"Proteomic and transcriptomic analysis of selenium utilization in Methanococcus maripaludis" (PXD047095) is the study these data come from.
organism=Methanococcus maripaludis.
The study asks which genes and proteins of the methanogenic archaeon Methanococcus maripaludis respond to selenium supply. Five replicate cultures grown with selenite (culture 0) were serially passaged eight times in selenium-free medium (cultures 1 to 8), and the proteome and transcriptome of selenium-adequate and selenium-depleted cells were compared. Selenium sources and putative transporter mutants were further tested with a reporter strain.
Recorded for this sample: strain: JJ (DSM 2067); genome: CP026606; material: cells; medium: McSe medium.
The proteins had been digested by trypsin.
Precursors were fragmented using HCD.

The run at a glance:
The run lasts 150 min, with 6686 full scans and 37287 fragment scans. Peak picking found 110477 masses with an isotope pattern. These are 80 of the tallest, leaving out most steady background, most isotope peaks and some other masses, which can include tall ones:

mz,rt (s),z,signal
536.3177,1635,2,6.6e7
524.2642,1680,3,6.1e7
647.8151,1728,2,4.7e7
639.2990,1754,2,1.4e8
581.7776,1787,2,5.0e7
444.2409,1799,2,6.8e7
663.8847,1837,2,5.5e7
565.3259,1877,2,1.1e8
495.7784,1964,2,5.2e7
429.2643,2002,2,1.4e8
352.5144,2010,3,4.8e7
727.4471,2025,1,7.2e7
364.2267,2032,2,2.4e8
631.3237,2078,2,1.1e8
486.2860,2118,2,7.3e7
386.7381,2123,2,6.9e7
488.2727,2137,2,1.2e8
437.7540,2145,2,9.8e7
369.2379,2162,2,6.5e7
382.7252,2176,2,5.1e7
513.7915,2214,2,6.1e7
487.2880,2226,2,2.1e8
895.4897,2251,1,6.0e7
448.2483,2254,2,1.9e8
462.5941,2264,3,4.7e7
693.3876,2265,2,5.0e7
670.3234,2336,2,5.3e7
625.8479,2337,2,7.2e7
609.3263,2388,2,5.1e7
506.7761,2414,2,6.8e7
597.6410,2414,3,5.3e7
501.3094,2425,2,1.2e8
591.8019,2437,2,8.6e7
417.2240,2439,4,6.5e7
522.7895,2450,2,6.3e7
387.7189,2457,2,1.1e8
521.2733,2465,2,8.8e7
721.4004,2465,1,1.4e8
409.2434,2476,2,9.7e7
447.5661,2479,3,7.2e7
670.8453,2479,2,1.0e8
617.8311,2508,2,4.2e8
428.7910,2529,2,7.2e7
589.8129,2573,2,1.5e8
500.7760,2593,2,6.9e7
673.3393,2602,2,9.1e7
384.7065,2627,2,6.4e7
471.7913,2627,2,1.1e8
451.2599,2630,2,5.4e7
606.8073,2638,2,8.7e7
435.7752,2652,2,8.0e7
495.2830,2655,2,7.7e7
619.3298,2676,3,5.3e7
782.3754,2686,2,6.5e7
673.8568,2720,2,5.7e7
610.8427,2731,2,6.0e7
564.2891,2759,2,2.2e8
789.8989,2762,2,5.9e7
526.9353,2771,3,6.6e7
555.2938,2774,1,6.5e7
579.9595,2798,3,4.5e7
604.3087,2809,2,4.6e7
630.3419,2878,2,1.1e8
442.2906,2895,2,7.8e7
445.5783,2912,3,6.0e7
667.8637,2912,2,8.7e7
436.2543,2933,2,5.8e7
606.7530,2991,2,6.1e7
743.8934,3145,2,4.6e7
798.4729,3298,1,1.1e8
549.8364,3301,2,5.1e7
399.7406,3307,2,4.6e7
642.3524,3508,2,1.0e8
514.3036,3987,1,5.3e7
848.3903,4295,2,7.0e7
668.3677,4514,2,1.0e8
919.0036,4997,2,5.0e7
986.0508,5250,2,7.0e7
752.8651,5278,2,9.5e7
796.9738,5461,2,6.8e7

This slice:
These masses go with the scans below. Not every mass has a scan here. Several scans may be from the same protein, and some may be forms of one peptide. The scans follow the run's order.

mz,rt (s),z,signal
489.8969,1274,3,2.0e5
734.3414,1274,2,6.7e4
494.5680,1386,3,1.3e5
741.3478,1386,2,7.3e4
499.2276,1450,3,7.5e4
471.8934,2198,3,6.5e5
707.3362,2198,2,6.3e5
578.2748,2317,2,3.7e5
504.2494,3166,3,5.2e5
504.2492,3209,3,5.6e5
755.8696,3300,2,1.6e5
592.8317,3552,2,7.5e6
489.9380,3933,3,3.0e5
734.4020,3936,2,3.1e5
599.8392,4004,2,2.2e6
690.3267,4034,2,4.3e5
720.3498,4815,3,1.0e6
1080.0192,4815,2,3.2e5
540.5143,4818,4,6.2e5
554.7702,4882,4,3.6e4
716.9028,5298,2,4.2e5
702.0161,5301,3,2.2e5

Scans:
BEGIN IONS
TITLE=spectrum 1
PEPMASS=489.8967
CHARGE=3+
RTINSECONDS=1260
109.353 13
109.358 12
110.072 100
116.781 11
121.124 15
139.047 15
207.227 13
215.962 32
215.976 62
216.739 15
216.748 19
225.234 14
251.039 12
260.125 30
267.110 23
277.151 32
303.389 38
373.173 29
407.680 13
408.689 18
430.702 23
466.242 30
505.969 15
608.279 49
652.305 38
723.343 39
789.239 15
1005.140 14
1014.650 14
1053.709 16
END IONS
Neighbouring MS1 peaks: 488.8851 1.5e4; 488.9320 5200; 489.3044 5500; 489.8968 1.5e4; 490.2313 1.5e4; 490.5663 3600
Peak identities: 466.242 [y4]; 652.305 [y6]; 723.343 [y7]; 430.702 [y8(2+)]; 267.110 [b2]; 608.279 [b6]; 373.173 [b7(2+)]; 408.689 [b8(2+)]; 110.072 [H immonium]
Peptide candidates: {"HEQAAAHAADGYAR": "fairly high, 90%"}

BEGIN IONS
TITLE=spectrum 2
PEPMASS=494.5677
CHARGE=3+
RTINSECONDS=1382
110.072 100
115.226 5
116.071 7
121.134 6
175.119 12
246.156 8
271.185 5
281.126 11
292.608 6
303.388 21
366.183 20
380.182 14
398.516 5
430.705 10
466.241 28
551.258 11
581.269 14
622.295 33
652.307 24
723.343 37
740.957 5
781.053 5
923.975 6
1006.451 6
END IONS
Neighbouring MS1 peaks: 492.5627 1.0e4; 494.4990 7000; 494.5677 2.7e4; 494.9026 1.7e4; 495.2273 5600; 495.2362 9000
Relative to scan 1, the neutral mass is about 14.01 Da heavier. Shared peaks include that scan's y4, y6, y7 and y8(2+). Shifted by that mass, divided by the ion's charge: scan 1's b2 to 281.126, b6 to 622.295, b7(2+) to 380.182.
Peak identities: 175.119 [y1]; 246.156 [y2]; 466.241 [y4]; 581.269 [y5]; 652.307 [y6]; 723.343 [y7]; 430.705 [y8(2+)]; 281.126 [b2]; 551.258 [b5]; 622.295 [b6]; 380.182 [b7(2+)]; 110.072 [H immonium]
Peptide candidates: {"HE(me)QAAAHAADGYAR": "fairly high, 90%"}

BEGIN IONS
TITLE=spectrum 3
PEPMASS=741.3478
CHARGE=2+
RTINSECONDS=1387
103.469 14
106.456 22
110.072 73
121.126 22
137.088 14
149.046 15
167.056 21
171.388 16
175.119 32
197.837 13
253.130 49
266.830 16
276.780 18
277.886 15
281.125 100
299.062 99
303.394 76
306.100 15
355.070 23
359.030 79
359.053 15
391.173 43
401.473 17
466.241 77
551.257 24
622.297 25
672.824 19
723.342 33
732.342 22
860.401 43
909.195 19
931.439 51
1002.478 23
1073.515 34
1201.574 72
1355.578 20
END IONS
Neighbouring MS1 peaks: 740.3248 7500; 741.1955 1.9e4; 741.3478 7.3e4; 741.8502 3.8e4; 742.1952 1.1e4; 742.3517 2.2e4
Same neutral mass as scan 2, at another charge and at about the same time. The peaks in common include scan 2's b2, b5, b6, y1, y4 and y7.
Peak identities: 175.119 [y1]; 466.241 [y4]; 723.342 [y7]; 860.401 [y8]; 931.439 [y9]; 1002.478 [y10]; 1073.515 [y11]; 1201.574 [y12]; 672.824 [y13(2+)]; 281.125 [b2]; 551.257 [b5]; 622.297 [b6]; 391.173 [b3-H2O]; 253.130 [a2]; 732.342 [p-H2O(2+)]; 110.072 [H immonium]
Peptide candidates: {"HE(me)QAAAHAADGYAR": "fairly high, 90%"}

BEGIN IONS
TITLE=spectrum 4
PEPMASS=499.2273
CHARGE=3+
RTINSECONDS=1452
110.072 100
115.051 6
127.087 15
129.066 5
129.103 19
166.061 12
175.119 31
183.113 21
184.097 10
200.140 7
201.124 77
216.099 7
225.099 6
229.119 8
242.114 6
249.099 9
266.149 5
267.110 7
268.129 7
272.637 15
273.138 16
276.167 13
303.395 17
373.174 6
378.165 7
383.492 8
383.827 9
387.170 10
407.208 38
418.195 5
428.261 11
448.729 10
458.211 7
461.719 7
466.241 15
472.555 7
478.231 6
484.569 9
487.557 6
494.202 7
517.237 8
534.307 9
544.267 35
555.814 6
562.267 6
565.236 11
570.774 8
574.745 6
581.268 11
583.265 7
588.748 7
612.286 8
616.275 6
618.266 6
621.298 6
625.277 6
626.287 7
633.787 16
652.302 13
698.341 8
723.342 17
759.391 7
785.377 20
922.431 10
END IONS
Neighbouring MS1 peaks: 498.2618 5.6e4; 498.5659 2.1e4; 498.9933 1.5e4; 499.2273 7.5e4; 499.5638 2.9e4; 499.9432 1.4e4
Peak identities: 175.119 [y1]; 466.241 [y4]; 581.268 [y5]; 652.302 [y6]; 723.342 [y7]; 166.061 [b1]; 494.202 [b4]; 565.236 [b5]; 387.170 [b7(2+)]; 458.211 [b9(2+)]; 618.266 [b6-H2O]; 378.165 [b7-H2O(2+)]; 267.110 [a2]; 110.072 [H immonium]
Peptide candidates: {"(fo)-HEQAAAHAADGYAR": "very low, 35%", "something else": "medium, 65%"}

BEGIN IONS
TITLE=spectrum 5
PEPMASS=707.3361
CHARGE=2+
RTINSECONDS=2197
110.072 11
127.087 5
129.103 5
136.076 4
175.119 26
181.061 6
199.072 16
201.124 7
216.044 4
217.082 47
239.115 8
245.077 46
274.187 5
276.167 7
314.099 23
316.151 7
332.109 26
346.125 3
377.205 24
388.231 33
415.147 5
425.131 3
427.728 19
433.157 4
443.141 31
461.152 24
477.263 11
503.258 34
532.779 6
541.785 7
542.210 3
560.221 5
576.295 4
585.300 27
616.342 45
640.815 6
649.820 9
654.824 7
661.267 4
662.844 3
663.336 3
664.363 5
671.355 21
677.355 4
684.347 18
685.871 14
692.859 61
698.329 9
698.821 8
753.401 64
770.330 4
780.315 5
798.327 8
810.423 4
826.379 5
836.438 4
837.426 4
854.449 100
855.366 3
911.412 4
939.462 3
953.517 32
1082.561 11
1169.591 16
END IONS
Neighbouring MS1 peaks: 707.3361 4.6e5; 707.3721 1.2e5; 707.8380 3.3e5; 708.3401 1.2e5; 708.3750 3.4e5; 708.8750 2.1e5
Peak identities: 175.119 [y1]; 274.187 [y2]; 388.231 [y3]; 503.258 [y4]; 616.342 [y5]; 753.401 [y6]; 377.205 [y6(2+)]; 854.449 [y7]; 427.728 [y7(2+)]; 953.517 [y8]; 477.263 [y8(2+)]; 1082.561 [y9]; 541.785 [y9(2+)]; 1169.591 [y10]; 585.300 [y10(2+)]; 649.820 [y11(2+)]; 245.077 [b2]; 332.109 [b3]; 461.152 [b4]; 560.221 [b5]; 661.267 [b6]; 798.327 [b7]; 911.412 [b8]; 836.438 [y7-H2O]; 837.426 [y7-NH3]; 532.779 [y9-H2O(2+)]; 576.295 [y10-H2O(2+)]; 640.815 [y11-H2O(2+)]; 314.099 [b3-H2O]; 443.141 [b4-H2O]; 542.210 [b5-H2O]; 780.315 [b7-H2O]; 217.082 [a2]; 433.157 [a4]; 770.330 [a7]; 698.329 [p-H2O(2+)]; 698.821 [p-NH3(2+)]; 201.124 [int VT]; 239.115 [int TH]; 316.151 [int SEV]; 346.125 [int ESE]; 110.072 [H immonium]
Peptide candidates: {"DESEVTHIDNVR": "high, 99%"}

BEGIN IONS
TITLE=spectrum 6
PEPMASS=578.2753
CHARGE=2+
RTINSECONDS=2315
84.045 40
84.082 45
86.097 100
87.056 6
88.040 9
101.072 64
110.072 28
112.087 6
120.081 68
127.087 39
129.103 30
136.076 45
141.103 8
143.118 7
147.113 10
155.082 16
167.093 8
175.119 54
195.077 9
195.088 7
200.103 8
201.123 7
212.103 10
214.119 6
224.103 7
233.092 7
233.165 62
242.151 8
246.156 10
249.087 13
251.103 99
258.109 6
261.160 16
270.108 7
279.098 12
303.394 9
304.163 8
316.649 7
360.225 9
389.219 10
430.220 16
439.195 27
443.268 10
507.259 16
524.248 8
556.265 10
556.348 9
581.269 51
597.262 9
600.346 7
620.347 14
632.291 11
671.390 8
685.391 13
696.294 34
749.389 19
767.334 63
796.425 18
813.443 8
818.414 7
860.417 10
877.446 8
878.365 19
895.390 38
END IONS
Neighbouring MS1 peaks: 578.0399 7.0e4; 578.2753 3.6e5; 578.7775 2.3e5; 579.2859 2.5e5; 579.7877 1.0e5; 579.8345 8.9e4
Peak identities: 175.119 [y1]; 304.163 [y2]; 524.248 [y4]; 581.269 [y5]; 696.294 [y6]; 767.334 [y7]; 895.390 [y8]; 261.160 [b2]; 389.219 [b3]; 878.365 [y8-NH3]; 439.195 [y8-H2O(2+)]; 233.165 [a2]; 200.103 [int QA]; 242.151 [int LQ]; 84.045 [E-H2O immonium]; 86.097 [L/I immonium]; 88.040 [D immonium]; 101.072 [Q immonium]; 112.087 [R-NH3 immonium]; 120.081 [F immonium]; 136.076 [Y immonium]
Peptide candidates: {"FLQADGGYER": "high, 99%"}

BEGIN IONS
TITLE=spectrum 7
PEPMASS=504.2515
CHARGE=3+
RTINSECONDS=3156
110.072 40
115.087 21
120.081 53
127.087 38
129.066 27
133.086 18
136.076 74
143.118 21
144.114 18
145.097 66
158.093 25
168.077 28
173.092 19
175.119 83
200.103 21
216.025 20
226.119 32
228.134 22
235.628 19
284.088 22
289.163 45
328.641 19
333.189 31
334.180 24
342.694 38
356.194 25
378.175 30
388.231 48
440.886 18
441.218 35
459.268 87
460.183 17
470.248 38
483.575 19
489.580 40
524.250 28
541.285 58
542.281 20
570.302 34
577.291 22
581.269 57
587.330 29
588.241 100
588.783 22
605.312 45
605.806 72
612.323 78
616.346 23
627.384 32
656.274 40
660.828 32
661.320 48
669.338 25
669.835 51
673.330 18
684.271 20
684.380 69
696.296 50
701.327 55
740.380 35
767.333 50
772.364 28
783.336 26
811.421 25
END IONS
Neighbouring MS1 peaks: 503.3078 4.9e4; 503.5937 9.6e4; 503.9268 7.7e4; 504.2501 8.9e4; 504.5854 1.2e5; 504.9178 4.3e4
Against scan 6, this peptide measures about 355.20 Da heavier. The peaks in common include scan 6's y1, y4, y5, y6 and y7. Shifted by that mass: scan 6's b2 to 616.346 (b5 here).
Peak identities: 175.119 [y1]; 524.250 [y4]; 581.269 [y5]; 696.296 [y6]; 767.333 [y7]; 356.194 [b3]; 616.346 [b5]; 158.093 [y1-NH3]; 120.081 [F immonium]; 136.076 [Y immonium]
Peptide candidates: {"SPK(carb)FLQADGGYER": "medium, 75%", "(carb)-SPKFLQADGGYER": "very low, 15%"}

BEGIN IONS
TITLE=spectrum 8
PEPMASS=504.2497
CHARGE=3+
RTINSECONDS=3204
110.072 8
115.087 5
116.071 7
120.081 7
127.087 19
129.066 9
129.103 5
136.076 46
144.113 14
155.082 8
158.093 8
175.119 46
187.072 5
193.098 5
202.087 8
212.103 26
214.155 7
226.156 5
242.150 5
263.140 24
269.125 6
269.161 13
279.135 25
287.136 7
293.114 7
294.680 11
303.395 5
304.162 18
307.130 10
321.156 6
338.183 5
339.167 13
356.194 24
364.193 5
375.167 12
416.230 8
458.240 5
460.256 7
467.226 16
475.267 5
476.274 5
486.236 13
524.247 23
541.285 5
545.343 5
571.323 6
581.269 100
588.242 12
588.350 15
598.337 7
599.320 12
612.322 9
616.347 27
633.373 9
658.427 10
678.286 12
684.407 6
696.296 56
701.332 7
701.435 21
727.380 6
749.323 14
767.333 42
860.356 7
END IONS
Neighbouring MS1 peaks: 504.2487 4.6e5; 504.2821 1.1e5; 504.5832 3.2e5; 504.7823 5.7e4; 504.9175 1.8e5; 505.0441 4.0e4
Against scan 6, this peptide measures about 355.19 Da heavier. The peaks in common include that scan's y1, y2, y4, y5, y6 and y7. Moved by the same mass: that scan's b2 to 616.347 (b5 here).
Peak identities: 175.119 [y1]; 304.162 [y2]; 467.226 [y3]; 524.247 [y4]; 581.269 [y5]; 696.296 [y6]; 767.333 [y7]; 356.194 [b3]; 616.347 [b5]; 158.093 [y1-NH3]; 287.136 [y2-NH3]; 678.286 [y6-H2O]; 749.323 [y7-H2O]; 375.167 [y7-H2O(2+)]; 338.183 [b3-H2O]; 339.167 [b3-NH3]; 486.236 [b4-NH3]; 598.337 [b5-H2O]; 599.320 [b5-NH3]; 727.380 [b6-NH3]; 364.193 [b6-NH3(2+)]; 588.350 [a5]; 187.072 [int AD]; 214.155 [int LQ-CO]; 242.150 [int LQ]; 269.161 [int PK(carb)]; 293.114 [int YE]; 416.230 [int PK(carb)F]; 460.256 [int FLQA]; 120.081 [F immonium]; 136.076 [Y immonium]
Peptide candidates: {"SPK(carb)FLQADGGYER": "low, 60%", "(carb)-SPKFLQADGGYER": "very low, 30%"}

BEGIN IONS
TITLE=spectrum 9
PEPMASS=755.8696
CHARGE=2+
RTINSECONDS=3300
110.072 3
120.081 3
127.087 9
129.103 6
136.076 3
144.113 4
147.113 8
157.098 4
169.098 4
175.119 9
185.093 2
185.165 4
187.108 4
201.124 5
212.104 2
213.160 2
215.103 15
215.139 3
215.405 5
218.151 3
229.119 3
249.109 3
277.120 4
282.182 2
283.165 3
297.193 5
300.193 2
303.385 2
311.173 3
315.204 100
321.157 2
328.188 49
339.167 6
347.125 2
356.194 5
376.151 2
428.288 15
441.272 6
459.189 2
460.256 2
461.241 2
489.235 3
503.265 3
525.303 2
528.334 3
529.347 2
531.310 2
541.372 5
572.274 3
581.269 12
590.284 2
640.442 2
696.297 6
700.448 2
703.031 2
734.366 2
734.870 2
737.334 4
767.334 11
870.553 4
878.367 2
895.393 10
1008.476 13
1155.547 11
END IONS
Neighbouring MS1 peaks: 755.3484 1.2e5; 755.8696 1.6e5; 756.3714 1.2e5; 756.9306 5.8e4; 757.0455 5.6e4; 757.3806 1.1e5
Relative to scan 6, the neutral mass is about 355.19 Da heavier. Shared peaks include that scan's y1, y5, y6, y7 and y8.
Peak identities: 175.119 [y1]; 581.269 [y5]; 696.297 [y6]; 767.334 [y7]; 895.393 [y8]; 1008.476 [y9]; 1155.547 [y10]; 185.093 [b2]; 356.194 [b3]; 503.265 [b4]; 878.367 [y8-NH3]; 339.167 [b3-NH3]; 157.098 [a2]; 460.256 [int FLQA]; 120.081 [F immonium]; 136.076 [Y immonium]
Peptide candidates: {"SPK(carb)FLQADGGYER": "fairly high, 90%"}

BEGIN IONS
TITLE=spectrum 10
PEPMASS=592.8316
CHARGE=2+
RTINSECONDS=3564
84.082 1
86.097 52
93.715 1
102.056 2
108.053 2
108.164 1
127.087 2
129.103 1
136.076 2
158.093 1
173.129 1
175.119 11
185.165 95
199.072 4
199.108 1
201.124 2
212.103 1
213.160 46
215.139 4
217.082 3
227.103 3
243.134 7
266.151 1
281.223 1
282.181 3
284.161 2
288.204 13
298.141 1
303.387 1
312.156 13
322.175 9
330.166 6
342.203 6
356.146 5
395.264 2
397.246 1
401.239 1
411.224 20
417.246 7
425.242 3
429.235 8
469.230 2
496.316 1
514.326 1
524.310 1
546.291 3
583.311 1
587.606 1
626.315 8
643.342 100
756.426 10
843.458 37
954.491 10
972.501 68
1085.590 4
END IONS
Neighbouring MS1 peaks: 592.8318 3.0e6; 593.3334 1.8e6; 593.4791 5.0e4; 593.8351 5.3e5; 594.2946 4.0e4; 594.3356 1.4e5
Peak identities: 175.119 [y1]; 288.204 [y2]; 417.246 [y3]; 546.291 [y4]; 643.342 [y5]; 322.175 [y5(2+)]; 756.426 [y6]; 843.458 [y7]; 972.501 [y8]; 1085.590 [y9]; 213.160 [b2]; 342.203 [b3]; 429.235 [b4]; 158.093 [y1-NH3]; 626.315 [y5-NH3]; 954.491 [y8-H2O]; 411.224 [b4-H2O]; 524.310 [b5-H2O]; 185.165 [a2]; 401.239 [a4]; 173.129 [int SI-CO]; 199.072 [int ES-H2O]; 199.108 [int PE-CO]; 201.124 [int SI]; 215.139 [int LE-CO]; 217.082 [int ES]; 227.103 [int PE]; 243.134 [int LE]; 312.156 [int LES-H2O]; 330.166 [int LES]; 356.146 [int PEE]; 469.230 [int IPEE]; 86.097 [L/I immonium]; 102.056 [E immonium]
Peptide candidates: {"VLESIPEELR": "low, 50%", "VIESIPEELR": "low, 50%"}

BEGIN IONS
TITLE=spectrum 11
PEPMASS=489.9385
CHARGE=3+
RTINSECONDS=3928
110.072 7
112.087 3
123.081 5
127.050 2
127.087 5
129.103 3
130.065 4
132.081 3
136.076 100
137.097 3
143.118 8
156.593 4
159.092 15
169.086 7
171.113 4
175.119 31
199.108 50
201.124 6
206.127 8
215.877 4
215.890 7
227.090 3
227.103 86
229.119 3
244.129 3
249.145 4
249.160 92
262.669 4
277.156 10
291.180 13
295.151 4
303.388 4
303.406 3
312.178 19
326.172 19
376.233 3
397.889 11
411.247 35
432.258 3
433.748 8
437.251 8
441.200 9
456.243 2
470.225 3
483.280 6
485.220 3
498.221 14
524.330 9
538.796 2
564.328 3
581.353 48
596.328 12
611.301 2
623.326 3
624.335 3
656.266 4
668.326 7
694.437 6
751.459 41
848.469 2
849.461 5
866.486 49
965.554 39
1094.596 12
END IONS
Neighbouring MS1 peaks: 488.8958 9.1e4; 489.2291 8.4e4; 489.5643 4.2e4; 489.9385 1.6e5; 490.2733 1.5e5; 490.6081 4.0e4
Peak identities: 175.119 [y1]; 312.178 [y2]; 156.593 [y2(2+)]; 411.247 [y3]; 206.127 [y3(2+)]; 524.330 [y4]; 262.669 [y4(2+)]; 581.353 [y5]; 291.180 [y5(2+)]; 694.437 [y6]; 751.459 [y7]; 376.233 [y7(2+)]; 866.486 [y8]; 433.748 [y8(2+)]; 965.554 [y9]; 483.280 [y9(2+)]; 1094.596 [y10]; 596.328 [y11(2+)]; 397.889 [y11(3+)]; 277.156 [b2]; 295.151 [y2-NH3]; 564.328 [y5-NH3]; 848.469 [y8-H2O]; 849.461 [y8-NH3]; 538.796 [y10-H2O(2+)]; 249.160 [a2]; 143.118 [int GI-CO]; 171.113 [int GI]; 199.108 [int PE-CO]; 201.124 [int EV-CO]; 227.103 [int PE]; 229.119 [int EV]; 326.172 [int PEV]; 441.200 [int PEVD]; 498.221 [int PEVDG]; 611.301 [int PEVDGI]; 110.072 [H immonium]; 112.087 [R-NH3 immonium]; 136.076 [Y immonium]
Peptide candidates: {"YIPEVDGIGIVHR": "high, 99%"}

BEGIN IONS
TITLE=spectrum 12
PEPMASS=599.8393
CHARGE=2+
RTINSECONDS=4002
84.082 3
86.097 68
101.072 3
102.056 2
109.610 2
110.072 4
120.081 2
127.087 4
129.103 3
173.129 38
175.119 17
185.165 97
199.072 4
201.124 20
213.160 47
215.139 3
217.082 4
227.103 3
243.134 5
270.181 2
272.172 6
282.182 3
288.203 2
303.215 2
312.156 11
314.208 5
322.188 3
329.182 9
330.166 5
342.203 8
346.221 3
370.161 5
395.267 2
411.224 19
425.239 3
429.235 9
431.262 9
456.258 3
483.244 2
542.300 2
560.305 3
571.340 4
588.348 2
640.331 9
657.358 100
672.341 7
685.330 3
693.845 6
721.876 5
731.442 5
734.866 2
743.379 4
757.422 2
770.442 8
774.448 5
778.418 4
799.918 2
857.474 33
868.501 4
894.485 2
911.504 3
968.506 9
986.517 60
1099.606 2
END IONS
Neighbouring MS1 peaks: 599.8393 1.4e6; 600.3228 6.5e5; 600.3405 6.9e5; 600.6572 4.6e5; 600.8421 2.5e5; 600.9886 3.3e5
Peak identities: 175.119 [y1]; 288.203 [y2]; 431.262 [y3]; 560.305 [y4]; 657.358 [y5]; 329.182 [y5(2+)]; 770.442 [y6]; 857.474 [y7]; 986.517 [y8]; 1099.606 [y9]; 213.160 [b2]; 342.203 [b3]; 429.235 [b4]; 640.331 [y5-NH3]; 968.506 [y8-H2O]; 411.224 [b4-H2O]; 185.165 [a2]; 314.208 [a3]; 173.129 [int SI-CO]; 199.072 [int ES-H2O]; 201.124 [int SI]; 215.139 [int LE-CO]; 217.082 [int ES]; 227.103 [int PE]; 243.134 [int LE]; 312.156 [int LES-H2O]; 330.166 [int LES]; 370.161 [int PEE(me)]; 483.244 [int IPEE(me)]; 86.097 [L/I immonium]; 102.056 [E immonium]
Peptide candidates: {"VLESIPEE(me)LR": "low, 45%", "VIESIPEE(me)LR": "low, 45%"}

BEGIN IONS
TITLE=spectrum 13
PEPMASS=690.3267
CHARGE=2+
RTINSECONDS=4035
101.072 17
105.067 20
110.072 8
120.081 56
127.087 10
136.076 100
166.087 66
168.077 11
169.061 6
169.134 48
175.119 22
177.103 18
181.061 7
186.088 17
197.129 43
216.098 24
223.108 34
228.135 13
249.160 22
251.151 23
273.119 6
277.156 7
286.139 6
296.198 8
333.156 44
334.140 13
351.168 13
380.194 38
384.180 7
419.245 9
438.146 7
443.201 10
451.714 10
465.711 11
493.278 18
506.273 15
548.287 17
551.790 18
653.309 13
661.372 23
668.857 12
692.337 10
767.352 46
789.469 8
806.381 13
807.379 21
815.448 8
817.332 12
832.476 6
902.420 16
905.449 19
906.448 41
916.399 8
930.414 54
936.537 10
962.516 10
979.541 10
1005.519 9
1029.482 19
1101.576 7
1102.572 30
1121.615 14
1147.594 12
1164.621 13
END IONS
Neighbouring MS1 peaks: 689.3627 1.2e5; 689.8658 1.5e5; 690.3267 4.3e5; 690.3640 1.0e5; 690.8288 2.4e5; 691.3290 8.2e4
Peak identities: 166.087 [y1]; 223.108 [y2]; 351.168 [y3]; 251.151 [b2]; 380.194 [b3]; 493.278 [b4]; 653.309 [b5]; 767.352 [b6]; 384.180 [b6(2+)]; 930.414 [b7]; 465.711 [b7(2+)]; 1029.482 [b8]; 333.156 [y3-H2O]; 334.140 [y3-NH3]; 902.420 [a7]; 186.088 [int QG]; 228.135 [int VQ]; 438.146 [int C(cam)NY]; 101.072 [Q immonium]; 110.072 [H immonium]; 120.081 [F immonium]; 136.076 [Y immonium]
Peptide candidates: {"IHEIC(cam)NYVQGF": "high, 99%"}

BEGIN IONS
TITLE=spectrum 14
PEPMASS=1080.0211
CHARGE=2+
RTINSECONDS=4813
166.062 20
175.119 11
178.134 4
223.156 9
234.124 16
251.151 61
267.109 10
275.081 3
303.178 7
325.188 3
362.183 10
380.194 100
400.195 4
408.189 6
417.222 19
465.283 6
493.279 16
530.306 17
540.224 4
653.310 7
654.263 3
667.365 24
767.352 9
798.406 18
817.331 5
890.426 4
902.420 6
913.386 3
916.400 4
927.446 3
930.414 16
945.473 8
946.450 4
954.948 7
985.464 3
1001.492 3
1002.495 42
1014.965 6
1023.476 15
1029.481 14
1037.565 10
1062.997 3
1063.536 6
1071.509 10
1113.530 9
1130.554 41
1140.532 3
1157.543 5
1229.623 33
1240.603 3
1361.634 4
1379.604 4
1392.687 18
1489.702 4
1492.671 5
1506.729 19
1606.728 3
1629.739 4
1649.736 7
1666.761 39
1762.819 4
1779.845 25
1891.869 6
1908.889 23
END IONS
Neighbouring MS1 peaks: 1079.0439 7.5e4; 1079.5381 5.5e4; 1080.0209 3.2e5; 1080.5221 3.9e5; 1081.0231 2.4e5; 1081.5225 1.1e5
Against scan 13, the neutral mass is about 779.39 Da heavier. Shared peaks include scan 13's b2, b3, b4, b5, b6, b7 and b8. Moved by the same mass: that scan's y1 to 945.473 (y7 here), y2 to 1002.495 (y8 here), y3 to 1130.554 (y9 here).
Peak identities: 175.119 [y1]; 303.178 [y2]; 417.222 [y3]; 530.306 [y4]; 667.365 [y5]; 798.406 [y6]; 945.473 [y7]; 1002.495 [y8]; 1130.554 [y9]; 1229.623 [y10]; 1392.687 [y11]; 1506.729 [y12]; 1666.761 [y13]; 1779.845 [y14]; 890.426 [y14(2+)]; 1908.889 [y15]; 954.948 [y15(2+)]; 1023.476 [y16(2+)]; 251.151 [b2]; 380.194 [b3]; 493.279 [b4]; 653.310 [b5]; 767.352 [b6]; 930.414 [b7]; 1029.481 [b8]; 1157.543 [b9]; 1361.634 [b11]; 1492.671 [b12]; 1629.739 [b13]; 400.195 [y3-NH3]; 985.464 [y8-NH3]; 1113.530 [y9-NH3]; 1489.702 [y12-NH3]; 1649.736 [y13-NH3]; 1762.819 [y14-NH3]; 1891.869 [y15-NH3]; 1014.965 [y16-NH3(2+)]; 362.183 [b3-H2O]; 913.386 [b7-NH3]; 223.156 [a2]; 465.283 [a4]; 902.420 [a7]; 1001.492 [a8]; 1071.509 [p-NH3(2+)]; 267.109 [int HE]; 275.081 [int C(cam)N]; 540.224 [int HEIC(cam)]
Peptide candidates: {"IHEIC(cam)NYVQGFMHLNQR": "high, 99%"}

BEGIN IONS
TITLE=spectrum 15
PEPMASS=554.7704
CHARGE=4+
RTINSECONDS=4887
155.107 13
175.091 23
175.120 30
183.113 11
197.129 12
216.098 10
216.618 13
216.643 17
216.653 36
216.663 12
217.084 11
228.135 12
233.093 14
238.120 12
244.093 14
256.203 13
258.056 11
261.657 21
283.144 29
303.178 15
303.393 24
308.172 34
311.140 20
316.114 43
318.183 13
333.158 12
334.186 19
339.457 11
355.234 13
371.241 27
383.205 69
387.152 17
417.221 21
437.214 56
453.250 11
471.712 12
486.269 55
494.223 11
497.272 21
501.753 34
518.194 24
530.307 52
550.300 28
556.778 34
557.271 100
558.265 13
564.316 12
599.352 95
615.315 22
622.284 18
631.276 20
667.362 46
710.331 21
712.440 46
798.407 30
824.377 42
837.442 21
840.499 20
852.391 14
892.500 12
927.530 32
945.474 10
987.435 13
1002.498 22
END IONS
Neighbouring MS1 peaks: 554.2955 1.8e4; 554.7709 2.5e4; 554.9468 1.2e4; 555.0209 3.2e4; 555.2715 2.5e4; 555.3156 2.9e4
Peak identities: 175.120 [y1]; 303.178 [y2]; 417.221 [y3]; 530.307 [y4]; 667.362 [y5]; 334.186 [y5(2+)]; 798.407 [y6]; 945.474 [y7]; 1002.498 [y8]; 501.753 [y8(2+)]; 615.315 [y10(2+)]; 308.172 [b2]; 437.214 [b3]; 550.300 [b4]; 710.331 [b5]; 824.377 [b6]; 987.435 [b7]; 494.223 [b7(2+)]; 557.271 [y9-NH3(2+)]; 333.158 [int QGF]
Peptide candidates: {"IH(cam)EIC(cam)NYVQGFMHLNQR": "low, 40%", "(cam)-IHEIC(cam)NYVQGFMHLNQR": "very low, 35%", "something else": "very low, 25%"}

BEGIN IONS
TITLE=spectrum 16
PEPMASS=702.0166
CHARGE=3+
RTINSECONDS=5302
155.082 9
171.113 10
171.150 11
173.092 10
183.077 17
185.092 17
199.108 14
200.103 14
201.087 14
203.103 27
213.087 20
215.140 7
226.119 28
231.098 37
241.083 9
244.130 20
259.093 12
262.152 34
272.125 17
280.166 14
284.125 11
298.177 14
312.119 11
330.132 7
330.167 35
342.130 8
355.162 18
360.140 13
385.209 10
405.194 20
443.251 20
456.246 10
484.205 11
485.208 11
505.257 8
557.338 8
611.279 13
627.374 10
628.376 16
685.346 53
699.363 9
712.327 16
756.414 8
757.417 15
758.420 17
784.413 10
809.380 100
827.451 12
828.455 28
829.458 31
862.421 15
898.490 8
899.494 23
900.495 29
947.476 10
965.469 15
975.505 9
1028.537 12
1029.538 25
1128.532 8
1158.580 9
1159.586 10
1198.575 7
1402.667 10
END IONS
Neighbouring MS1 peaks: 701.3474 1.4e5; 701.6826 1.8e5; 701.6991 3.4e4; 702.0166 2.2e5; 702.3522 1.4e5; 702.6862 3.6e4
Peak identities: 262.152 [y2]; 611.279 [y5]; 712.327 [y6]; 809.380 [y7]; 405.194 [y7(2+)]; 965.469 [y9]; 1128.532 [y10]; 699.363 [b6]; 862.421 [b7]; 975.505 [b8]; 171.150 [a2]; 280.166 [int VPT-H2O]; 298.177 [int VPT]; 385.209 [int VPTS]
Peptide candidates: {"VVEEELYIYGVPTSFDSR as its M+1 isotope": "fairly high, 90%"}

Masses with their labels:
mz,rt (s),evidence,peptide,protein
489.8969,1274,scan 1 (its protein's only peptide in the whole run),HEQAAAHAADGYAR,Acetolactate synthase (A0A7J9NJR5) (rests on one peptide)
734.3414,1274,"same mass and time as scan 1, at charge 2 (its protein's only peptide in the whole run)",HEQAAAHAADGYAR,Acetolactate synthase (A0A7J9NJR5) (rests on one peptide)
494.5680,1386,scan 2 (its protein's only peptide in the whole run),HE(me)QAAAHAADGYAR,Acetolactate synthase (A0A7J9NJR5) (rests on one peptide)
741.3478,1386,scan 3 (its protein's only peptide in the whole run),HE(me)QAAAHAADGYAR,Acetolactate synthase (A0A7J9NJR5) (rests on one peptide)
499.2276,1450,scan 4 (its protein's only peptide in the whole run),(fo)-HEQAAAHAADGYAR (only a guess),"Acetolactate synthase (A0A7J9NJR5), if the peptide is right (rests on one peptide)"
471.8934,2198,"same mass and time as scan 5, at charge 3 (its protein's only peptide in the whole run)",DESEVTHIDNVR,mtnA (rests on one peptide)
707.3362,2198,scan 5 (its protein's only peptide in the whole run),DESEVTHIDNVR,mtnA (rests on one peptide)
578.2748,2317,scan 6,FLQADGGYER,cdhB
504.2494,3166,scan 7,SPK(carb)FLQADGGYER (site uncertain),cdhB
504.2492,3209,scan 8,SPK(carb)FLQADGGYER (site uncertain),cdhB
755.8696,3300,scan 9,SPK(carb)FLQADGGYER,cdhB
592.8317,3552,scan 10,VLESIPEELR (I or L uncertain),cdhB
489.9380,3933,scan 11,YIPEVDGIGIVHR,cdhB
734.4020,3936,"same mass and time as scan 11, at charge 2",YIPEVDGIGIVHR,cdhB
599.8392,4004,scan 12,VLESIPEE(me)LR (I or L uncertain),cdhB
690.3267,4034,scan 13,IHEIC(cam)NYVQGF,cdhB
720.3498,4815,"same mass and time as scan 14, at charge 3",IHEIC(cam)NYVQGFMHLNQR,cdhB
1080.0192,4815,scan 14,IHEIC(cam)NYVQGFMHLNQR,cdhB
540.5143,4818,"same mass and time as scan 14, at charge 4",IHEIC(cam)NYVQGFMHLNQR,cdhB
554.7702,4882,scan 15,IH(cam)EIC(cam)NYVQGFMHLNQR (only a guess),"cdhB, if the peptide is right"
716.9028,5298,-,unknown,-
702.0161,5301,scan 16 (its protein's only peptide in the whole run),VVEEELYIYGVPTSFDSR as its M+1 isotope,rpiA (rests on one peptide)

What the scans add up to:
- Scans 6, 7, 8, 9, 10, 11, 12, 13 and 14: 6 peptides of Acetyl-CoA decarbonylase/synthase complex subunit beta (cdhB, Q6LYK8). These scans cover residues 90-106, 286-298, 336-348 and 360-369 of its 457 residues. Scan 15 may belong here too.